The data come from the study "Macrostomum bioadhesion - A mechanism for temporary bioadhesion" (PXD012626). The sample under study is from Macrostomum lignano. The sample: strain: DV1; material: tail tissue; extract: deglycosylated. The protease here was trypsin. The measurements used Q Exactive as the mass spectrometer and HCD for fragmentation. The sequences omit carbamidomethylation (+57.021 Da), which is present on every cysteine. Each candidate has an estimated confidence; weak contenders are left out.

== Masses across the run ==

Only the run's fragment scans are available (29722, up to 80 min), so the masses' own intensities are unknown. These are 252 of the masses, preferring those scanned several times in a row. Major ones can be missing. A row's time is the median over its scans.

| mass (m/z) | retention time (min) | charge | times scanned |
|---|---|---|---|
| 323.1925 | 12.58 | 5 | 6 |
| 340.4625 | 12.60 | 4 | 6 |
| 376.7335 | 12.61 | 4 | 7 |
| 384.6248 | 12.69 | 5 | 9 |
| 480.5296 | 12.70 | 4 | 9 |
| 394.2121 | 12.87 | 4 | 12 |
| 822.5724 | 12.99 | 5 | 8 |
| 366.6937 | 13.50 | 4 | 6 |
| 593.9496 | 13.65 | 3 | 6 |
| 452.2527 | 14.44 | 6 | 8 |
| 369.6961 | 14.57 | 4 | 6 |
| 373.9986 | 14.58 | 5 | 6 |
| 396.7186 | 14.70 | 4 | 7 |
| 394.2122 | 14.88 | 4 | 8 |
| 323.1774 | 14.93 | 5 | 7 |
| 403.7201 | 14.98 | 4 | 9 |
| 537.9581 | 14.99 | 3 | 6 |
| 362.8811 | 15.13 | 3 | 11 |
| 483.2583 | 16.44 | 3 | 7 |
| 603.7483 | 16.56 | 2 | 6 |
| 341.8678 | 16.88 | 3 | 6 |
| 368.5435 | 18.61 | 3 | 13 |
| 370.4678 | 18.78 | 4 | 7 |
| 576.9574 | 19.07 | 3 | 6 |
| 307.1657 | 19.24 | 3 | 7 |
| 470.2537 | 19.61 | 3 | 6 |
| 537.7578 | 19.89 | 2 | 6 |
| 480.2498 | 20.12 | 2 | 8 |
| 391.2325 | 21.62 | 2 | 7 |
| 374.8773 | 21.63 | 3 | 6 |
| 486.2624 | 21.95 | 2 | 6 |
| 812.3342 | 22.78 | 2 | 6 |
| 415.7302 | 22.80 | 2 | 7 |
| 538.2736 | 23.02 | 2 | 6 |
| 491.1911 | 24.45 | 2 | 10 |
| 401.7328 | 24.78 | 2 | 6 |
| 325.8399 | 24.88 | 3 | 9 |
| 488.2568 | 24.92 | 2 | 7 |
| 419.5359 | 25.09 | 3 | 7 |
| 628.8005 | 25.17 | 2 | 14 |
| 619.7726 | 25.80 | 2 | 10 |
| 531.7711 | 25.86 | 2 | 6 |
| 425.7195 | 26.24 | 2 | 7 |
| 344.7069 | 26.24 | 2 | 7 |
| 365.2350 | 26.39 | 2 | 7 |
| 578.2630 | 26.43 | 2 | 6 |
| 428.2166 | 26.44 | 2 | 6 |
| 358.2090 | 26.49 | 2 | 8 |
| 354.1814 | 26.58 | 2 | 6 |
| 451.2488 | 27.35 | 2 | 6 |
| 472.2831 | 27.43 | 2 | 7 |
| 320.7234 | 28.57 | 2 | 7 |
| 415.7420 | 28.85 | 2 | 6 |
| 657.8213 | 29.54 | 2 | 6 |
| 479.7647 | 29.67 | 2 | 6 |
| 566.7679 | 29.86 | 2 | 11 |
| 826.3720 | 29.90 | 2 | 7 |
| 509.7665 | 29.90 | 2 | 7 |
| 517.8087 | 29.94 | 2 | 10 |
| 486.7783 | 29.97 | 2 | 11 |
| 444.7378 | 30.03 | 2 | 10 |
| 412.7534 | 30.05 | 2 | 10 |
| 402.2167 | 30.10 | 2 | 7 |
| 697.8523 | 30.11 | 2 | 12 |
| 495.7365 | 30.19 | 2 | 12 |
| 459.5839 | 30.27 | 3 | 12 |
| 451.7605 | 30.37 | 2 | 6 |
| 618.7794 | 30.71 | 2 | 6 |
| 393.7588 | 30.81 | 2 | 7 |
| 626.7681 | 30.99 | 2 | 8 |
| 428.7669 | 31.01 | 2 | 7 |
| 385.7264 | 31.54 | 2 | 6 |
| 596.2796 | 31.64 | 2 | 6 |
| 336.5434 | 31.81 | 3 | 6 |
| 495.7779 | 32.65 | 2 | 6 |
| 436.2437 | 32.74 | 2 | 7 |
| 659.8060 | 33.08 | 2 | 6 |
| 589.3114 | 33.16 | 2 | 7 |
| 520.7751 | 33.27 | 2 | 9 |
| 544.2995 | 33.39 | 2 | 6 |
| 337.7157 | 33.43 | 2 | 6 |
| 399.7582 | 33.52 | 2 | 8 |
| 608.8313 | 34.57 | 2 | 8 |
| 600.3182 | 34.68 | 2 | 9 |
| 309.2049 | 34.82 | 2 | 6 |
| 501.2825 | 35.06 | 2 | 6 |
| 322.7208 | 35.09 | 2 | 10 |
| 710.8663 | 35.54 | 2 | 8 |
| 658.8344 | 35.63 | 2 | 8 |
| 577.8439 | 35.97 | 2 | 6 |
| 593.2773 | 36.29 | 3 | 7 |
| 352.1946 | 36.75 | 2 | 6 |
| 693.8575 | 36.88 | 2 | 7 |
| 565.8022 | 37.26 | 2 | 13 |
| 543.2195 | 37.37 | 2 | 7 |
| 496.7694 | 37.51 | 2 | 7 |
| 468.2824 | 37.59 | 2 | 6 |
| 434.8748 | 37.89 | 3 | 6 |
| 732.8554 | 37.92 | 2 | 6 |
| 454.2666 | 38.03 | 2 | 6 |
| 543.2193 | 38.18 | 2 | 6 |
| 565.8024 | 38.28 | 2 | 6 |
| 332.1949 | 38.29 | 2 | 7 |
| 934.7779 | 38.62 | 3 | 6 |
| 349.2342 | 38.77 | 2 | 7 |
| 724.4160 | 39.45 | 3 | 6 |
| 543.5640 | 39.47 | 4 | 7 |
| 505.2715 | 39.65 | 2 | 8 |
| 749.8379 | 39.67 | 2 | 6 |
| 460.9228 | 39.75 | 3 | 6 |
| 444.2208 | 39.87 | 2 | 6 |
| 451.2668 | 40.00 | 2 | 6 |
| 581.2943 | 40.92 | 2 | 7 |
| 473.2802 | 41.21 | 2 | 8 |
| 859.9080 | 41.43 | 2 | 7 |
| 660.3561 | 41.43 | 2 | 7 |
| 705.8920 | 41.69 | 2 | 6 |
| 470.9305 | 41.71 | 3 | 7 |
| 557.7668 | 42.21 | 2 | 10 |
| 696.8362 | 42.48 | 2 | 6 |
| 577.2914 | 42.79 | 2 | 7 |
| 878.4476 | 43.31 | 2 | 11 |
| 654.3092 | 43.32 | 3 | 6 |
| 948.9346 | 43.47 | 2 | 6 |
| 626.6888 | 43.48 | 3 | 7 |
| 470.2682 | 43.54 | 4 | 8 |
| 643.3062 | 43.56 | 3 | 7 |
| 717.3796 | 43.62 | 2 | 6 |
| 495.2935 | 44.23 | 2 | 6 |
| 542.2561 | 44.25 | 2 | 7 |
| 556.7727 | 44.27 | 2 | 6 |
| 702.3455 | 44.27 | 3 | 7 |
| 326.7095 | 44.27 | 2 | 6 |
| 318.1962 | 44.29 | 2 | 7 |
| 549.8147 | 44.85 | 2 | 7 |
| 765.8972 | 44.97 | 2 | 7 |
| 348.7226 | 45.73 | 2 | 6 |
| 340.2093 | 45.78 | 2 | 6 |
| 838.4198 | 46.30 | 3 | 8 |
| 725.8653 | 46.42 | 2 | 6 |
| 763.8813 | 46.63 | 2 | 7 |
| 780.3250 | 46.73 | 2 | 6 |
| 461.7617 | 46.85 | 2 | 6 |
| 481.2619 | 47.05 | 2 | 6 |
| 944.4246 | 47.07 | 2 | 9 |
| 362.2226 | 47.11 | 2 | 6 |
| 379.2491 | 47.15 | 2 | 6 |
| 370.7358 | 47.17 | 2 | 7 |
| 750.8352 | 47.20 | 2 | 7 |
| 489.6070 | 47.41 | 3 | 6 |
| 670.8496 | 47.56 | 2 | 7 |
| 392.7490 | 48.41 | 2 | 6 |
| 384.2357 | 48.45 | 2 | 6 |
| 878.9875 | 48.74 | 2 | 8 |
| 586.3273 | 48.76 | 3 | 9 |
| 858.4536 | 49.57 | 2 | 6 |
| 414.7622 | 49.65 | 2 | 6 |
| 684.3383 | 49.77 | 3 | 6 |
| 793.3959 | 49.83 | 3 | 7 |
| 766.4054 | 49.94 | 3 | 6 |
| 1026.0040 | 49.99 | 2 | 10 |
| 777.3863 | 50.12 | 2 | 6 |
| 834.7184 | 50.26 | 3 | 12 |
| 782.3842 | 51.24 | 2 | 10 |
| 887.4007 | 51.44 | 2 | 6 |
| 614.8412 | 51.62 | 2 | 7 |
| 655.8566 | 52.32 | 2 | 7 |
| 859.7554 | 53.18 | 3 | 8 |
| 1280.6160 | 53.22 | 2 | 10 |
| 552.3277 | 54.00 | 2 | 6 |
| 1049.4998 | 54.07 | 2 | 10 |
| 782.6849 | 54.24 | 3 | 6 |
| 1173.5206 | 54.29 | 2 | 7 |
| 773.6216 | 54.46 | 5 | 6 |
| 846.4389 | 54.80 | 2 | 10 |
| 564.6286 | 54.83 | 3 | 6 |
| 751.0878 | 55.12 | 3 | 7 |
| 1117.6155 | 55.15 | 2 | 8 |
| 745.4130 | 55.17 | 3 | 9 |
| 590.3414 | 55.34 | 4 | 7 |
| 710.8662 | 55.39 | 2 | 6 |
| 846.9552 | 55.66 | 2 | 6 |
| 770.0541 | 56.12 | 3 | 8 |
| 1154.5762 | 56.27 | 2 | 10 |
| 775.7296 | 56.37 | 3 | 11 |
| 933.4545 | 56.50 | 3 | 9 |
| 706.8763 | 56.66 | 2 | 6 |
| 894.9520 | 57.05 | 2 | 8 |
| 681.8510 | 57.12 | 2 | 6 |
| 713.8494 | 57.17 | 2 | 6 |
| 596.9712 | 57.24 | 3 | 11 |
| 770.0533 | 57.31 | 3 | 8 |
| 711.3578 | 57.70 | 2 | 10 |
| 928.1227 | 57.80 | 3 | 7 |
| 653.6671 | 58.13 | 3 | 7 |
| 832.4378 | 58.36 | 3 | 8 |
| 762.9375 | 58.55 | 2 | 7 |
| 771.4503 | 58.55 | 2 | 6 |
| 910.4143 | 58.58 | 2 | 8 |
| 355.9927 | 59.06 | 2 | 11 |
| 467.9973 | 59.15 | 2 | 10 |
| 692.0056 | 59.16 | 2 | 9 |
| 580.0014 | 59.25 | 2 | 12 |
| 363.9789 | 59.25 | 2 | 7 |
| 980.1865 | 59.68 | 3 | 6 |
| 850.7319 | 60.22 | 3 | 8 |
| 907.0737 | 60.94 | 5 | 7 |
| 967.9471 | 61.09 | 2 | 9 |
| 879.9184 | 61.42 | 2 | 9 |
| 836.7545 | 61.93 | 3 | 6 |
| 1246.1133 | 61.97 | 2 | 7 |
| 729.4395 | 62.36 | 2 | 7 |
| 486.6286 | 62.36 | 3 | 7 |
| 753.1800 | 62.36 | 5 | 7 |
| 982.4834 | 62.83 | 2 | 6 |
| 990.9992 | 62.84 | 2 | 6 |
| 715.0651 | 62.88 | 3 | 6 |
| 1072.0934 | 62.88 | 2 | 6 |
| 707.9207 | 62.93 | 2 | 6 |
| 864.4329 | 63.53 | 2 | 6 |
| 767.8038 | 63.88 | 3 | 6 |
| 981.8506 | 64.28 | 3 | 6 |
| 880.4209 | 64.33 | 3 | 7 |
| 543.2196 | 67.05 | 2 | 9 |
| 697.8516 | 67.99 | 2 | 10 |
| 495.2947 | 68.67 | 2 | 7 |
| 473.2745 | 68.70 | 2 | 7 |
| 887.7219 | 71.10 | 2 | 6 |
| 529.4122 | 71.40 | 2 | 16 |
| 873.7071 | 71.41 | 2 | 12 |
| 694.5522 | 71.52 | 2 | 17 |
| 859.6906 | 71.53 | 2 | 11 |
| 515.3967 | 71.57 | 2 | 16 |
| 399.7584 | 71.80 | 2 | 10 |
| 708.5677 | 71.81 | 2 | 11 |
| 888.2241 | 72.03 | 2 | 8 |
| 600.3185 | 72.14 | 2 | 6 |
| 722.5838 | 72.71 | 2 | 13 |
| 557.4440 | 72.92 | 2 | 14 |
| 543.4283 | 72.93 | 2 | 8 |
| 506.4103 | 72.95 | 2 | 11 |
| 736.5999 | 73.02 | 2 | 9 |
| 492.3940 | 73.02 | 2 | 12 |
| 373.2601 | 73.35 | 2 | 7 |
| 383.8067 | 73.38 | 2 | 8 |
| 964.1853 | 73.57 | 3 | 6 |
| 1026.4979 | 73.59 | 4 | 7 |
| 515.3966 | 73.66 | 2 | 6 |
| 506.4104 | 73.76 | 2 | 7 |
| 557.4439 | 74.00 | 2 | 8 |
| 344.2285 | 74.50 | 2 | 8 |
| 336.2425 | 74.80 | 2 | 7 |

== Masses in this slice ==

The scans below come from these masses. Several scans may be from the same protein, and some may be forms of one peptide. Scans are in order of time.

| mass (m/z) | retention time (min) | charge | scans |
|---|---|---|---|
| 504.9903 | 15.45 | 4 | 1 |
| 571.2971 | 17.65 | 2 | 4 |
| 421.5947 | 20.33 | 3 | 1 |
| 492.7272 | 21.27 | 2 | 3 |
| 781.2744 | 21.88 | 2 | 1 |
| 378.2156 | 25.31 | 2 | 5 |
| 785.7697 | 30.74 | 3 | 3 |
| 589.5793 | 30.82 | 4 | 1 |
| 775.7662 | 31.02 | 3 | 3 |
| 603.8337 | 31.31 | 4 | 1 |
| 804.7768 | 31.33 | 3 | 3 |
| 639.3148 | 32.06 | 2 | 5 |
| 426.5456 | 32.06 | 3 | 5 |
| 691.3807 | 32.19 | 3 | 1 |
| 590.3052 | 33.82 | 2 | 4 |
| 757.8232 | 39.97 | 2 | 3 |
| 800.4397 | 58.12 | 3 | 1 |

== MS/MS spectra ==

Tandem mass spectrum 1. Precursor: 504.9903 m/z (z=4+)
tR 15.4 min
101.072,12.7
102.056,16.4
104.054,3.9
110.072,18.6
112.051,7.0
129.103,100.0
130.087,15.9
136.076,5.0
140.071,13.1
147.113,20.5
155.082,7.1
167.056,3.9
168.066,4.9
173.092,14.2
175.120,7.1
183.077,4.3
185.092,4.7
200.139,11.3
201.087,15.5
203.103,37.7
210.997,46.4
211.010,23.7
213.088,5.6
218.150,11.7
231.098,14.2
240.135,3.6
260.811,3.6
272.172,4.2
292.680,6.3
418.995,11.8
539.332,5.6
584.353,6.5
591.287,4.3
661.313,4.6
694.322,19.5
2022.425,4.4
Annotation:
147.113  y1
218.150  y2
661.313  y6
694.322  y12++
231.098  b2
129.103  y1-H2O
130.087  y1-NH3
200.139  y2-H2O
213.088  b2-H2O
203.103  a2
101.072  Imm-Q
102.056  Imm-E
Peptide: TEAEAKPDQEEKNEAEAK
Chance of being right: 90%

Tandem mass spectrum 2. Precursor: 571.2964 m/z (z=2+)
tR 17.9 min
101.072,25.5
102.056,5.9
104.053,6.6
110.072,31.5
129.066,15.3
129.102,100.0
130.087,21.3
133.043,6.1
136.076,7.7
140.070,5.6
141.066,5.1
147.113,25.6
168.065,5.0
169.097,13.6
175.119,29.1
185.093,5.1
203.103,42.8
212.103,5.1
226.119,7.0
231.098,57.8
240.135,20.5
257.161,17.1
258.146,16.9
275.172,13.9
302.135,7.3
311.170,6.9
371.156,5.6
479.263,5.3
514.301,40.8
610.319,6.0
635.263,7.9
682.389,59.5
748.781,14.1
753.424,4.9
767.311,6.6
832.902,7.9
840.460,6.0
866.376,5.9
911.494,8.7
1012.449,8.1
Annotation:
147.113  y1
275.172  y3
514.301  y6
682.389  y8
753.424  y9
840.460  y10
911.494  y11
231.098  b2
302.135  b3
129.102  y1-H2O
130.087  y1-NH3
257.161  y3-H2O
258.146  y3-NH3
371.156  b4-H2O
203.103  a2
101.072  int. AG-CO
129.066  int. AG
169.097  int. AP
240.135  int. APA
311.170  int. APAA
479.263  int. PAPAAA
102.056  Imm-E
Peptide: TEASAPAPAAAGK
Chance of being right: 99%

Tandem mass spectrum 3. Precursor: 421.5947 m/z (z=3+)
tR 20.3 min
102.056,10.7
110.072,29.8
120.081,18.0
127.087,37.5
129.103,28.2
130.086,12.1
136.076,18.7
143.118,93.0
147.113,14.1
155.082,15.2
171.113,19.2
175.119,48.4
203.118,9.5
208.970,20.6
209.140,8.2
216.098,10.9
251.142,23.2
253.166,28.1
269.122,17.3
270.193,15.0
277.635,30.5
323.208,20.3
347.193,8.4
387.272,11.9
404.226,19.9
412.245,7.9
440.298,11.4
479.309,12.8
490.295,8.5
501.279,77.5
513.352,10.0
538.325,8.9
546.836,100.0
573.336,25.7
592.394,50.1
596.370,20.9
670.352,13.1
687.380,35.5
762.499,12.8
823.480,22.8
Annotation:
175.119  y1
404.226  y3
501.279  y4
251.142  y4++
823.480  y7
412.245  y7++
490.295  y8++
546.836  y9++
596.370  y10++
171.113  b2
440.298  b4
762.499  b7
538.325  y9-NH3++
143.118  a2
270.193  int. LR
323.208  int. PPK
479.309  int. RPPK
Peptide: AVLRPPKPTQR
Chance of being right: 99%

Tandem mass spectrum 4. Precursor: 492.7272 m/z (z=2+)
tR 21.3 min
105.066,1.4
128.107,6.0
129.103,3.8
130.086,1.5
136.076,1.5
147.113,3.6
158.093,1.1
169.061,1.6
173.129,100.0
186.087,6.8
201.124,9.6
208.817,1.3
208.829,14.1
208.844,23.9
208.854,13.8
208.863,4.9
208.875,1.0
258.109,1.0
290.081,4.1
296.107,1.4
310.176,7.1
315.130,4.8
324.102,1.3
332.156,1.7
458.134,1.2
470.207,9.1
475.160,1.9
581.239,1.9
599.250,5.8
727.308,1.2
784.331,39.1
Annotation:
147.113  y1
310.176  y2
470.207  y3
599.250  y4
727.308  y5
784.331  y6
201.124  b2
129.103  y1-H2O
130.086  y1-NH3
581.239  y4-H2O
173.129  a2
158.093  int. GQ-CO
186.087  int. GQ
258.109  int. QE
290.081  int. EC
296.107  int. CY-CO
315.130  int. GQE
324.102  int. CY
475.160  int. GQEC
136.076  Imm-Y
Peptide: SIGQECYK
Chance of being right: 99%

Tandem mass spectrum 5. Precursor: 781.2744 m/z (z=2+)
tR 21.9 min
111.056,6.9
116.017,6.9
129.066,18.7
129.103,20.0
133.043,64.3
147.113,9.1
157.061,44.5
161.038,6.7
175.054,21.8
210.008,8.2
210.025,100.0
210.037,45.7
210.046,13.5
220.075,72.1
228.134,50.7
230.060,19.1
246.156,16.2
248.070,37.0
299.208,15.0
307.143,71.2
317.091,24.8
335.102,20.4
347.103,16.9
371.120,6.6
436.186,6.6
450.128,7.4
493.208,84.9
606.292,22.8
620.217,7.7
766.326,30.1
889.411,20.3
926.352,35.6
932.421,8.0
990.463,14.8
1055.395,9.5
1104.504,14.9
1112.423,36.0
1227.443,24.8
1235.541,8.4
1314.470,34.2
Annotation:
147.113  y1
307.143  y2
436.186  y3
493.208  y4
606.292  y5
766.326  y6
926.352  y7
1055.395  y8
1112.423  y9
1227.443  y10
1314.470  y11
248.070  b2
335.102  b3
450.128  b4
129.103  y1-H2O
230.060  b2-H2O
317.091  b3-H2O
133.043  a1
220.075  a2
347.103  int. GEC
Peptide: CSSDGECCLGECK
Chance of being right: 99%

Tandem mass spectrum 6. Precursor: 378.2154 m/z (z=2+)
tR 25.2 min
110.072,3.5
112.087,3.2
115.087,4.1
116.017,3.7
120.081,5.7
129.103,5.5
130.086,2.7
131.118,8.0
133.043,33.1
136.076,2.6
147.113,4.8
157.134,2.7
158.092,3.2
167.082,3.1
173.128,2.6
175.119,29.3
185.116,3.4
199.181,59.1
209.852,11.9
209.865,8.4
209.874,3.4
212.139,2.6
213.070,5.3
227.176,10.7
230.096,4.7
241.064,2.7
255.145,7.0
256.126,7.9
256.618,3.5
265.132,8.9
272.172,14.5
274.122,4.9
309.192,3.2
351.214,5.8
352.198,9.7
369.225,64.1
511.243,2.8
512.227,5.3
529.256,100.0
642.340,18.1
Annotation: -
Peptide: no confident match

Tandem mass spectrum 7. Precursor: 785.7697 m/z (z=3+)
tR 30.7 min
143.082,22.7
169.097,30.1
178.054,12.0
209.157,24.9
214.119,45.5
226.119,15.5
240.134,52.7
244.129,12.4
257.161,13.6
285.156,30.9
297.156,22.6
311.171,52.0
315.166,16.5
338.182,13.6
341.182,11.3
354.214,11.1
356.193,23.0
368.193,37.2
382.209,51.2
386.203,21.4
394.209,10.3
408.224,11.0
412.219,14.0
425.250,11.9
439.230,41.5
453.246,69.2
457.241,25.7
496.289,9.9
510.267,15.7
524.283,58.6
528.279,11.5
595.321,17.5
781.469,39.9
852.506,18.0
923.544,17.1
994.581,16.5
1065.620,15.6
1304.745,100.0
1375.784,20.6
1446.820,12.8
Annotation:
781.469  y8
852.506  y9
923.544  y10
994.581  y11
1065.620  y12
1304.745  y15
1375.784  y16
1446.820  y17
143.082  b2
214.119  b3
285.156  b4
386.203  b5
457.241  b6
528.279  b7
368.193  b5-H2O
439.230  b6-H2O
510.267  b7-H2O
257.161  a4
169.097  int. AP
226.119  int. AAT-H2O
240.134  int. AAP
244.129  int. AAT
311.171  int. AAPA
315.166  int. AAAT
341.182  int. TAAP
382.209  int. PAAAA
453.246  int. PAAAAA
Peptide: AAAATAAPAAAAAAPAAAAAAPAAAAKPR
Chance of being right: 99%

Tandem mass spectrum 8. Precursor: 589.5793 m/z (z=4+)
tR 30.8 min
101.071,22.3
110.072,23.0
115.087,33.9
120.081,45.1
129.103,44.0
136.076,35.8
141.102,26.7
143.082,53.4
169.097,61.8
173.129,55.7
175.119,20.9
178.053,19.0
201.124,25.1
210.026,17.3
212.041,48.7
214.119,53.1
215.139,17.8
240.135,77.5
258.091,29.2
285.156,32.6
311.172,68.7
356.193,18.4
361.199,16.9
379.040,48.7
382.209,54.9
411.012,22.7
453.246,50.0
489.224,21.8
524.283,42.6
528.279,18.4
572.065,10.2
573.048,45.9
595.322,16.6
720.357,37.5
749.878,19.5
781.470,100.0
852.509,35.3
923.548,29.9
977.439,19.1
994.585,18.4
The same neutral mass as scan 7, at another charge and at about the same time. Shared peaks include that scan's b2, b3, b4, b7, y8, y9, y10 and y11.
Annotation:
175.119  y1
781.470  y8
852.509  y9
923.548  y10
994.585  y11
143.082  b2
214.119  b3
285.156  b4
528.279  b7
115.087  a2
240.135  int. AAP
311.172  int. AAPA
382.209  int. PAAAA
453.246  int. PAAAAA
Peptide: AAAATAAPAAAAAAPAAAAAAPAAAAKPR
Chance of being right: 90%

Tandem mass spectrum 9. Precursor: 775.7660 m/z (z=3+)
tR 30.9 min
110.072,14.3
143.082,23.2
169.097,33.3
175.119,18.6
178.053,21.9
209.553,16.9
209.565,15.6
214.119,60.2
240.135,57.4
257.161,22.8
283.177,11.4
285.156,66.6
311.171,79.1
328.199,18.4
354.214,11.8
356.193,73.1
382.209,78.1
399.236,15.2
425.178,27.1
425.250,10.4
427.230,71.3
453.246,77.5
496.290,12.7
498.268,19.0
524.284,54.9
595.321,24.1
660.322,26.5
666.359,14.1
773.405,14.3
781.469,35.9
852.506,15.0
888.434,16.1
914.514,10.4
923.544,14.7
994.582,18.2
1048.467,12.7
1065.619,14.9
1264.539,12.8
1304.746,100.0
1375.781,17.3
Annotation:
175.119  y1
781.469  y8
852.506  y9
923.544  y10
994.582  y11
1065.619  y12
1304.746  y15
1375.781  y16
914.514  y22++
143.082  b2
214.119  b3
285.156  b4
356.193  b5
427.230  b6
498.268  b7
595.321  b8
666.359  b9
257.161  a4
328.199  a5
399.236  a6
169.097  int. AP
240.135  int. AAP
311.171  int. AAAP
382.209  int. PAAAA
453.246  int. PAAAAA
Peptide: AAAAAAAPAAAAAAPAAAAAAPAAAAKPR
Chance of being right: 99%

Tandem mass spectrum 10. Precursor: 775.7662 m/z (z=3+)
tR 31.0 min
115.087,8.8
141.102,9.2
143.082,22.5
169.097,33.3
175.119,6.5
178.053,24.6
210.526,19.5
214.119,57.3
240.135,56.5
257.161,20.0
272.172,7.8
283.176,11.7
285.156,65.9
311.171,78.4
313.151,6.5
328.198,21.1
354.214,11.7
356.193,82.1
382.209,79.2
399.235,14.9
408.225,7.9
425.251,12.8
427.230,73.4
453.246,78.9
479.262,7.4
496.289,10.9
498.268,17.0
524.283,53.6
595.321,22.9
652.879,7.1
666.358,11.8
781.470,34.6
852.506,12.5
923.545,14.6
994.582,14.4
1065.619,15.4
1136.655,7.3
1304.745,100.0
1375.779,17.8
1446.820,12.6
The same precursor as scan 9 and at about the same time. The peaks in common include that scan's y1, y8, y9, y10, y11, y12, y15 and y16.
Annotation:
175.119  y1
272.172  y2
781.470  y8
852.506  y9
923.545  y10
994.582  y11
1065.619  y12
1136.655  y13
1304.745  y15
652.879  y15++
1375.779  y16
1446.820  y17
143.082  b2
214.119  b3
285.156  b4
356.193  b5
427.230  b6
498.268  b7
595.321  b8
666.358  b9
115.087  a2
257.161  a4
328.198  a5
399.235  a6
141.102  int. AP-CO
169.097  int. AP
240.135  int. AAP
311.171  int. AAAP
382.209  int. PAAAA
453.246  int. PAAAAA
Peptide: AAAAAAAPAAAAAAPAAAAAAPAAAAKPR
Chance of being right: 99%

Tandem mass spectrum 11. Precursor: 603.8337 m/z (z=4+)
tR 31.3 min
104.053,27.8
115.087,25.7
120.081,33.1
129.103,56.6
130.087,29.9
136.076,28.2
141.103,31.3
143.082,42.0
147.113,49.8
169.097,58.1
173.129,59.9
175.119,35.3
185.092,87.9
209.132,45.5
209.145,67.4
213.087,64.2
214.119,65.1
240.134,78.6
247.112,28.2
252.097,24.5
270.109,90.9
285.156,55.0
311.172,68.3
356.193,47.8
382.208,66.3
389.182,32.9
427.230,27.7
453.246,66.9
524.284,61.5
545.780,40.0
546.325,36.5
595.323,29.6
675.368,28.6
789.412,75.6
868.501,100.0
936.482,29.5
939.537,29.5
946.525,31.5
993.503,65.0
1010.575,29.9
Annotation:
175.119  y1
868.501  y9
939.537  y10
1010.575  y11
143.082  b2
214.119  b3
285.156  b4
356.193  b5
427.230  b6
595.323  b8
115.087  a2
240.134  int. AAP
311.172  int. AAAP
382.208  int. PAAAA
453.246  int. PAAAAA
Peptide: AAAAAAAPAAAAAAPAAAAAAPAAAASKPR
Chance of being right: 90%

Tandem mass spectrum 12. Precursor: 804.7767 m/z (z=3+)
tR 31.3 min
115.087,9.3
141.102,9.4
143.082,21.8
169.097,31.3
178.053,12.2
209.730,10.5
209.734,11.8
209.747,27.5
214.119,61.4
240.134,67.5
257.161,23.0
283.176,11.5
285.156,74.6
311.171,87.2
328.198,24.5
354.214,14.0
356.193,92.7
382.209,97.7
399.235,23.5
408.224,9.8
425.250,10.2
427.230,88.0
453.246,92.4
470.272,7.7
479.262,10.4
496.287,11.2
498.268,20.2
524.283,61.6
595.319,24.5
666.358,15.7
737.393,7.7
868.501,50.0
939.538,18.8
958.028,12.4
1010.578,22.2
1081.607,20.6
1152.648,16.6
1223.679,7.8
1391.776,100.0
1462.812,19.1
Same neutral mass as scan 11, in a different charge state and at about the same time. Recurring here: scan 11's b3, b4, b5, b6, b8, y9, y10 and y11.
Annotation:
868.501  y9
939.538  y10
470.272  y10++
1010.578  y11
1081.607  y12
1152.648  y13
1223.679  y14
1391.776  y16
1462.812  y17
958.028  y23++
143.082  b2
214.119  b3
285.156  b4
356.193  b5
427.230  b6
498.268  b7
595.319  b8
666.358  b9
737.393  b10
115.087  a2
257.161  a4
328.198  a5
399.235  a6
141.102  int. AP-CO
169.097  int. AP
240.134  int. AAP
311.171  int. AAAP
382.209  int. PAAAA
453.246  int. PAAAAA
Peptide: AAAAAAAPAAAAAAPAAAAAAPAAAASKPR
Chance of being right: 99%

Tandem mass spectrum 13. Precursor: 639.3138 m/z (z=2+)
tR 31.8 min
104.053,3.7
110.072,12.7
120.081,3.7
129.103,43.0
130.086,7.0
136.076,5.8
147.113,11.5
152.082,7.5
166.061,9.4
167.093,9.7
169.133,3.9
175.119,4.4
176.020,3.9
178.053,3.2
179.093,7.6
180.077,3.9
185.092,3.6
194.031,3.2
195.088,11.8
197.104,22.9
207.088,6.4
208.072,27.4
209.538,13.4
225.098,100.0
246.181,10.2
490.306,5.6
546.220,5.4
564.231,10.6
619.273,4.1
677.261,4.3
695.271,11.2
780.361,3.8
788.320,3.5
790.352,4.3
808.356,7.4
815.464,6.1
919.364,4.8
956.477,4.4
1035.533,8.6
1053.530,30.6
Annotation:
147.113  y1
246.181  y2
490.306  y4
956.477  y8
1053.530  y9
225.098  b2
788.320  b7
919.364  b8
129.103  y1-H2O
130.086  y1-NH3
207.088  b2-H2O
197.104  a2
185.092  int. PS
564.231  int. PSYTD
695.271  int. PSYTDM
104.053  Imm-M
110.072  Imm-H
136.076  Imm-Y
Peptide: SHPSYTDMIVK
Chance of being right: 99%

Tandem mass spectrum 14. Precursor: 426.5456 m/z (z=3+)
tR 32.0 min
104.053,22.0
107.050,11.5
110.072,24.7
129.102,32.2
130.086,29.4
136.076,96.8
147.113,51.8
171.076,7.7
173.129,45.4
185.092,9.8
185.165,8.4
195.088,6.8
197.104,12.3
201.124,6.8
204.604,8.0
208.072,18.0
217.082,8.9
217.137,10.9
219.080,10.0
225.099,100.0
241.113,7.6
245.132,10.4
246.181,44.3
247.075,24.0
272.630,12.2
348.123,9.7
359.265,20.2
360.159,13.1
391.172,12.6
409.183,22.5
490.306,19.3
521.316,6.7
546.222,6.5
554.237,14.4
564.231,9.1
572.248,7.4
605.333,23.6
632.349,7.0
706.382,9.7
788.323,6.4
The same neutral mass as scan 13, in a different charge state and at about the same time. Recurring here: scan 13's b2, b7, y1, y2 and y4.
Annotation:
147.113  y1
246.181  y2
359.265  y3
490.306  y4
605.333  y5
706.382  y6
225.099  b2
409.183  b4
572.248  b5
788.323  b7
129.102  y1-H2O
130.086  y1-NH3
391.172  b4-H2O
554.237  b5-H2O
197.104  a2
185.092  int. PS
217.082  int. TD
217.137  int. MI-CO
219.080  int. DM-CO
245.132  int. MI
247.075  int. DM
348.123  int. TDM
360.159  int. DMI
564.231  int. PSYTD
104.053  Imm-M
110.072  Imm-H
136.076  Imm-Y
Peptide: SHPSYTDMIVK
Chance of being right: 99%

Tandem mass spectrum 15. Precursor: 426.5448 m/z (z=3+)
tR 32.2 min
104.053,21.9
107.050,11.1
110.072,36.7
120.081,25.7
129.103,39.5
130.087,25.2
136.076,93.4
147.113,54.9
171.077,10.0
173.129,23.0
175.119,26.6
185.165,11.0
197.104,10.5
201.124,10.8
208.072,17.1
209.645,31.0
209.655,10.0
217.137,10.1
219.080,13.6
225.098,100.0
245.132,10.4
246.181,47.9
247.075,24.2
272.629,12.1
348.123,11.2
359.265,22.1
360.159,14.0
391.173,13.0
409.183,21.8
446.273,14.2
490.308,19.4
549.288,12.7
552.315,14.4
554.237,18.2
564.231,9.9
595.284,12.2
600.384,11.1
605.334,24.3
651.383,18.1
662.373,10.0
The same neutral mass as scan 13, in a different charge state and at about the same time. Shared peaks include that scan's b2, y1, y2 and y4.
Annotation:
147.113  y1
246.181  y2
359.265  y3
490.308  y4
605.334  y5
225.098  b2
409.183  b4
129.103  y1-H2O
130.087  y1-NH3
391.173  b4-H2O
554.237  b5-H2O
197.104  a2
217.137  int. MI-CO
219.080  int. DM-CO
245.132  int. MI
247.075  int. DM
348.123  int. TDM
360.159  int. DMI
564.231  int. PSYTD
104.053  Imm-M
110.072  Imm-H
136.076  Imm-Y
Peptide: SHPSYTDMIVK
Chance of being right: 99%

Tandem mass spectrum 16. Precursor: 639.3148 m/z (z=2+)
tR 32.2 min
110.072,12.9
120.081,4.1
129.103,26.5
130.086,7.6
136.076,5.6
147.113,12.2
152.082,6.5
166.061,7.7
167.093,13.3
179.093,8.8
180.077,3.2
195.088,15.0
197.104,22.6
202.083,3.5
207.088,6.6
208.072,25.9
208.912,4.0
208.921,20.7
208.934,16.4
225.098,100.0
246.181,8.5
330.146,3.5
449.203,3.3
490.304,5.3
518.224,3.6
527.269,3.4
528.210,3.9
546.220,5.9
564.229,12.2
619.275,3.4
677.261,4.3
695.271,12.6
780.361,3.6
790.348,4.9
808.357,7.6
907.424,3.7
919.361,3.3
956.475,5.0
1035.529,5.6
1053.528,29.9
Same neutral mass as scan 14, at another charge and at about the same time. Recurring here: scan 14's b2, y1, y2 and y4.
Annotation:
147.113  y1
246.181  y2
490.304  y4
956.475  y8
1053.528  y9
527.269  y9++
225.098  b2
919.361  b8
129.103  y1-H2O
130.086  y1-NH3
207.088  b2-H2O
197.104  a2
449.203  int. PSYT
564.229  int. PSYTD
695.271  int. PSYTDM
110.072  Imm-H
136.076  Imm-Y
Peptide: SHPSYTDMIVK
Chance of being right: 99%

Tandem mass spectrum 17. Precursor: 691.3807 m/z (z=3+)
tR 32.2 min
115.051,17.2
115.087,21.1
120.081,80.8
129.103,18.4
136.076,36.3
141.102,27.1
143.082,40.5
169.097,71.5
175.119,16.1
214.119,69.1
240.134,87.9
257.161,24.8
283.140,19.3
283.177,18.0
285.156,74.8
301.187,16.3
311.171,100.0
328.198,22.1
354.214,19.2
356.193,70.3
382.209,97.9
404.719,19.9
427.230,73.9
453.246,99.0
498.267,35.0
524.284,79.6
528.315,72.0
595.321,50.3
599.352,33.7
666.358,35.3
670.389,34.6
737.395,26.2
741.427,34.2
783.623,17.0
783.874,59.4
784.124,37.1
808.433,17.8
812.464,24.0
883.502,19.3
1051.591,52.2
Relative to scan 9, this peptide measures about 253.16 Da lighter. Recurring here: that scan's b2, b3, b4, b5, b6, b7, b8 and b9. Shifted by that mass: that scan's y8 to 528.315 (y6 here), y9 to 599.352 (y7 here), y10 to 670.389 (y8 here), y11 to 741.427 (y9 here), y12 to 812.464 (y10 here).
Annotation:
528.315  y6
599.352  y7
670.389  y8
741.427  y9
812.464  y10
883.502  y11
1051.591  y13
143.082  b2
214.119  b3
285.156  b4
356.193  b5
427.230  b6
498.267  b7
595.321  b8
666.358  b9
737.395  b10
808.433  b11
129.103  y1-H2O
115.087  a2
257.161  a4
328.198  a5
141.102  int. AP-CO
169.097  int. AP
240.134  int. AAP
311.171  int. AAAP
382.209  int. PAAAA
453.246  int. PAAAAA
Peptide: AAAAAAAPAAAAAAPAAAAAAPAAAAK
Chance of being right: 99%

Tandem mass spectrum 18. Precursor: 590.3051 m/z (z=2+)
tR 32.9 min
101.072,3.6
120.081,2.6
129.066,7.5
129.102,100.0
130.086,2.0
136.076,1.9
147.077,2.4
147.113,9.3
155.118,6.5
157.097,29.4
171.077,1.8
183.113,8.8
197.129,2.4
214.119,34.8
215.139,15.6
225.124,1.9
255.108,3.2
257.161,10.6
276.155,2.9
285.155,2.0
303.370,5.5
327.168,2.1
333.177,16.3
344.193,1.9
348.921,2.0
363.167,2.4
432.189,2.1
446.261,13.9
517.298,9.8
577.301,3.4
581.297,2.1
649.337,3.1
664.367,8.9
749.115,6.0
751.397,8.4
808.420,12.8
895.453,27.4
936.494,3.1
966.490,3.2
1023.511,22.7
Annotation:
147.113  y1
276.155  y2
333.177  y3
446.261  y4
517.298  y5
664.367  y6
751.397  y7
808.420  y8
895.453  y9
966.490  y10
1023.511  y11
157.097  b2
214.119  b3
285.155  b4
130.086  y1-NH3
129.102  a2
257.161  a4
581.297  precursor-H2O++
101.072  int. GA-CO
129.066  int. GA
363.167  int. GSFA
120.081  Imm-F
Peptide: GVGASGSFALGEK
Chance of being right: 99%

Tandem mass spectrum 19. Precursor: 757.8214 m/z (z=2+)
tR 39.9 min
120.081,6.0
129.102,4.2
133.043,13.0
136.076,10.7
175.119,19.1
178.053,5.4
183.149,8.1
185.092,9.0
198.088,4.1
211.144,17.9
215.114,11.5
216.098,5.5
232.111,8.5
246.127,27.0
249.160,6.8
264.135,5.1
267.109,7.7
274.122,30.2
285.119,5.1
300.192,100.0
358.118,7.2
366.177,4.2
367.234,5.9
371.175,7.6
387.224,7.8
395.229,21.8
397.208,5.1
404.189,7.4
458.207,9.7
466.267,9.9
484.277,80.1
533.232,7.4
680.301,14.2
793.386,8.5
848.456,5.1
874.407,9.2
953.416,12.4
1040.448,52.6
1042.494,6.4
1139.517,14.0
Annotation:
175.119  y1
404.189  y3
533.232  y4
680.301  y5
793.386  y6
953.416  y7
1040.448  y8
1139.517  y9
216.098  b3
198.088  b3-H2O
358.118  b4-H2O
120.081  Imm-F
133.043  Imm-C(cam)
Peptide: GGTCVSCLFENDR
Chance of being right: 99%

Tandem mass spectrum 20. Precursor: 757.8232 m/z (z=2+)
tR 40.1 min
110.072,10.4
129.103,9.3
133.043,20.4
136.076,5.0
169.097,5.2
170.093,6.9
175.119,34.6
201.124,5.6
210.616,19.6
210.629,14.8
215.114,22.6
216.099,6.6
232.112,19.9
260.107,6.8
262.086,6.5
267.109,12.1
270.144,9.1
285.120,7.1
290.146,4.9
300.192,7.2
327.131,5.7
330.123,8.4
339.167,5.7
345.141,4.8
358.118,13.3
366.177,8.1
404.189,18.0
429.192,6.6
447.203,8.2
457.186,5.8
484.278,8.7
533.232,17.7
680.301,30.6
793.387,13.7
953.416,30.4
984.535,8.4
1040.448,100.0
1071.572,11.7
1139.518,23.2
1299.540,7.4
Same precursor as scan 19 and at about the same time. Recurring here: scan 19's y1, y3, y4, y5, y6, y7, y8 and y9.
Annotation:
175.119  y1
290.146  y2
404.189  y3
533.232  y4
680.301  y5
793.387  y6
953.416  y7
1040.448  y8
1139.518  y9
1299.540  y10
216.099  b3
358.118  b4-H2O
457.186  b5-H2O
232.112  int. CV-CO
260.107  int. CV
262.086  int. TC
133.043  Imm-C(cam)
Peptide: GGTCVSCLFENDR
Chance of being right: 99%

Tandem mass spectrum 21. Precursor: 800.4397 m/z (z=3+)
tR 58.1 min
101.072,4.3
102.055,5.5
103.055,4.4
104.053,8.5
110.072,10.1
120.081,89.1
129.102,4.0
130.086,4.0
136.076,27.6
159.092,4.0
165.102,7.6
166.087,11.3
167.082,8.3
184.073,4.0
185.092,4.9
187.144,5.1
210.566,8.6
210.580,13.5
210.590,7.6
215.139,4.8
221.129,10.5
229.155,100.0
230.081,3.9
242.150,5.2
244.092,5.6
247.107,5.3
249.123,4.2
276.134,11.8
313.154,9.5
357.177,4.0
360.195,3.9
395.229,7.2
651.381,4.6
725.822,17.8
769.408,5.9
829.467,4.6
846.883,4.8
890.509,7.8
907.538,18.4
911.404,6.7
Annotation: -
Peptide: unidentified

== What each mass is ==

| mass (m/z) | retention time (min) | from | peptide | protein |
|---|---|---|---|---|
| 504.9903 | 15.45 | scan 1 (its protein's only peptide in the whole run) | TEAEAKPDQEEKNEAEAK | Uncharacterized protein (A0A267DWD4) (rests on one peptide) |
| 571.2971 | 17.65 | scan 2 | TEASAPAPAAAGK | H15 domain-containing protein (A0A267EZY1) |
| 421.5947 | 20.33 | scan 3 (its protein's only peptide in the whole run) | AVLRPPKPTQR | Ras-related C3 botulinum toxin substrate 1 (A0A267DP98) (rests on one peptide) |
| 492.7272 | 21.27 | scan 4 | SIGQECYK | Uncharacterized protein (A0A267E785) |
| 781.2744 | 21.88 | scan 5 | CSSDGECCLGECK | Uncharacterized protein (A0A267E785) |
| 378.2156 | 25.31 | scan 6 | unassigned | - |
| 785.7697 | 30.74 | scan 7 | AAAATAAPAAAAAAPAAAAAAPAAAAKPR | a variant or close relative of H15 domain-containing protein (A0A267EZY1) |
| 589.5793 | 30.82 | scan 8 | AAAATAAPAAAAAAPAAAAAAPAAAAKPR | a variant or close relative of H15 domain-containing protein (A0A267EZY1) |
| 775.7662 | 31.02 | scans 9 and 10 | AAAAAAAPAAAAAAPAAAAAAPAAAAKPR | H15 domain-containing protein (A0A267EZY1) |
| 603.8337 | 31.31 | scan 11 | AAAAAAAPAAAAAAPAAAAAAPAAAASKPR | a variant or close relative of H15 domain-containing protein (A0A267EZY1) |
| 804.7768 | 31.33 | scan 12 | AAAAAAAPAAAAAAPAAAAAAPAAAASKPR | a variant or close relative of H15 domain-containing protein (A0A267EZY1) |
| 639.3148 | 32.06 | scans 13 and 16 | SHPSYTDMIVK | H15 domain-containing protein (A0A267EZY1) |
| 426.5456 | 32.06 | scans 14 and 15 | SHPSYTDMIVK | H15 domain-containing protein (A0A267EZY1) |
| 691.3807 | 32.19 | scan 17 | AAAAAAAPAAAAAAPAAAAAAPAAAAK | H15 domain-containing protein (A0A267EZY1) |
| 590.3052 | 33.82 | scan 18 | GVGASGSFALGEK | H15 domain-containing protein (A0A267EZY1) |
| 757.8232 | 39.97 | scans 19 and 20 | GGTCVSCLFENDR | Uncharacterized protein (A0A267E785) |
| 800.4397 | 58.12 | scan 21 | unassigned | - |

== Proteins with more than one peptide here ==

- Scans 2, 7, 8, 9, 10, 11, 12, 13, 14, 15, 16, 17 and 18: 7 peptides of H15 domain-containing protein (BOX15_Mlig024387g2, A0A267EZY1) or of its close relatives.
- Scans 4, 5, 19 and 20: 3 peptides of Uncharacterized protein (BOX15_Mlig011635g2, A0A267E785). These scans cover residues 25-32 and 52-77 of its 90 residues.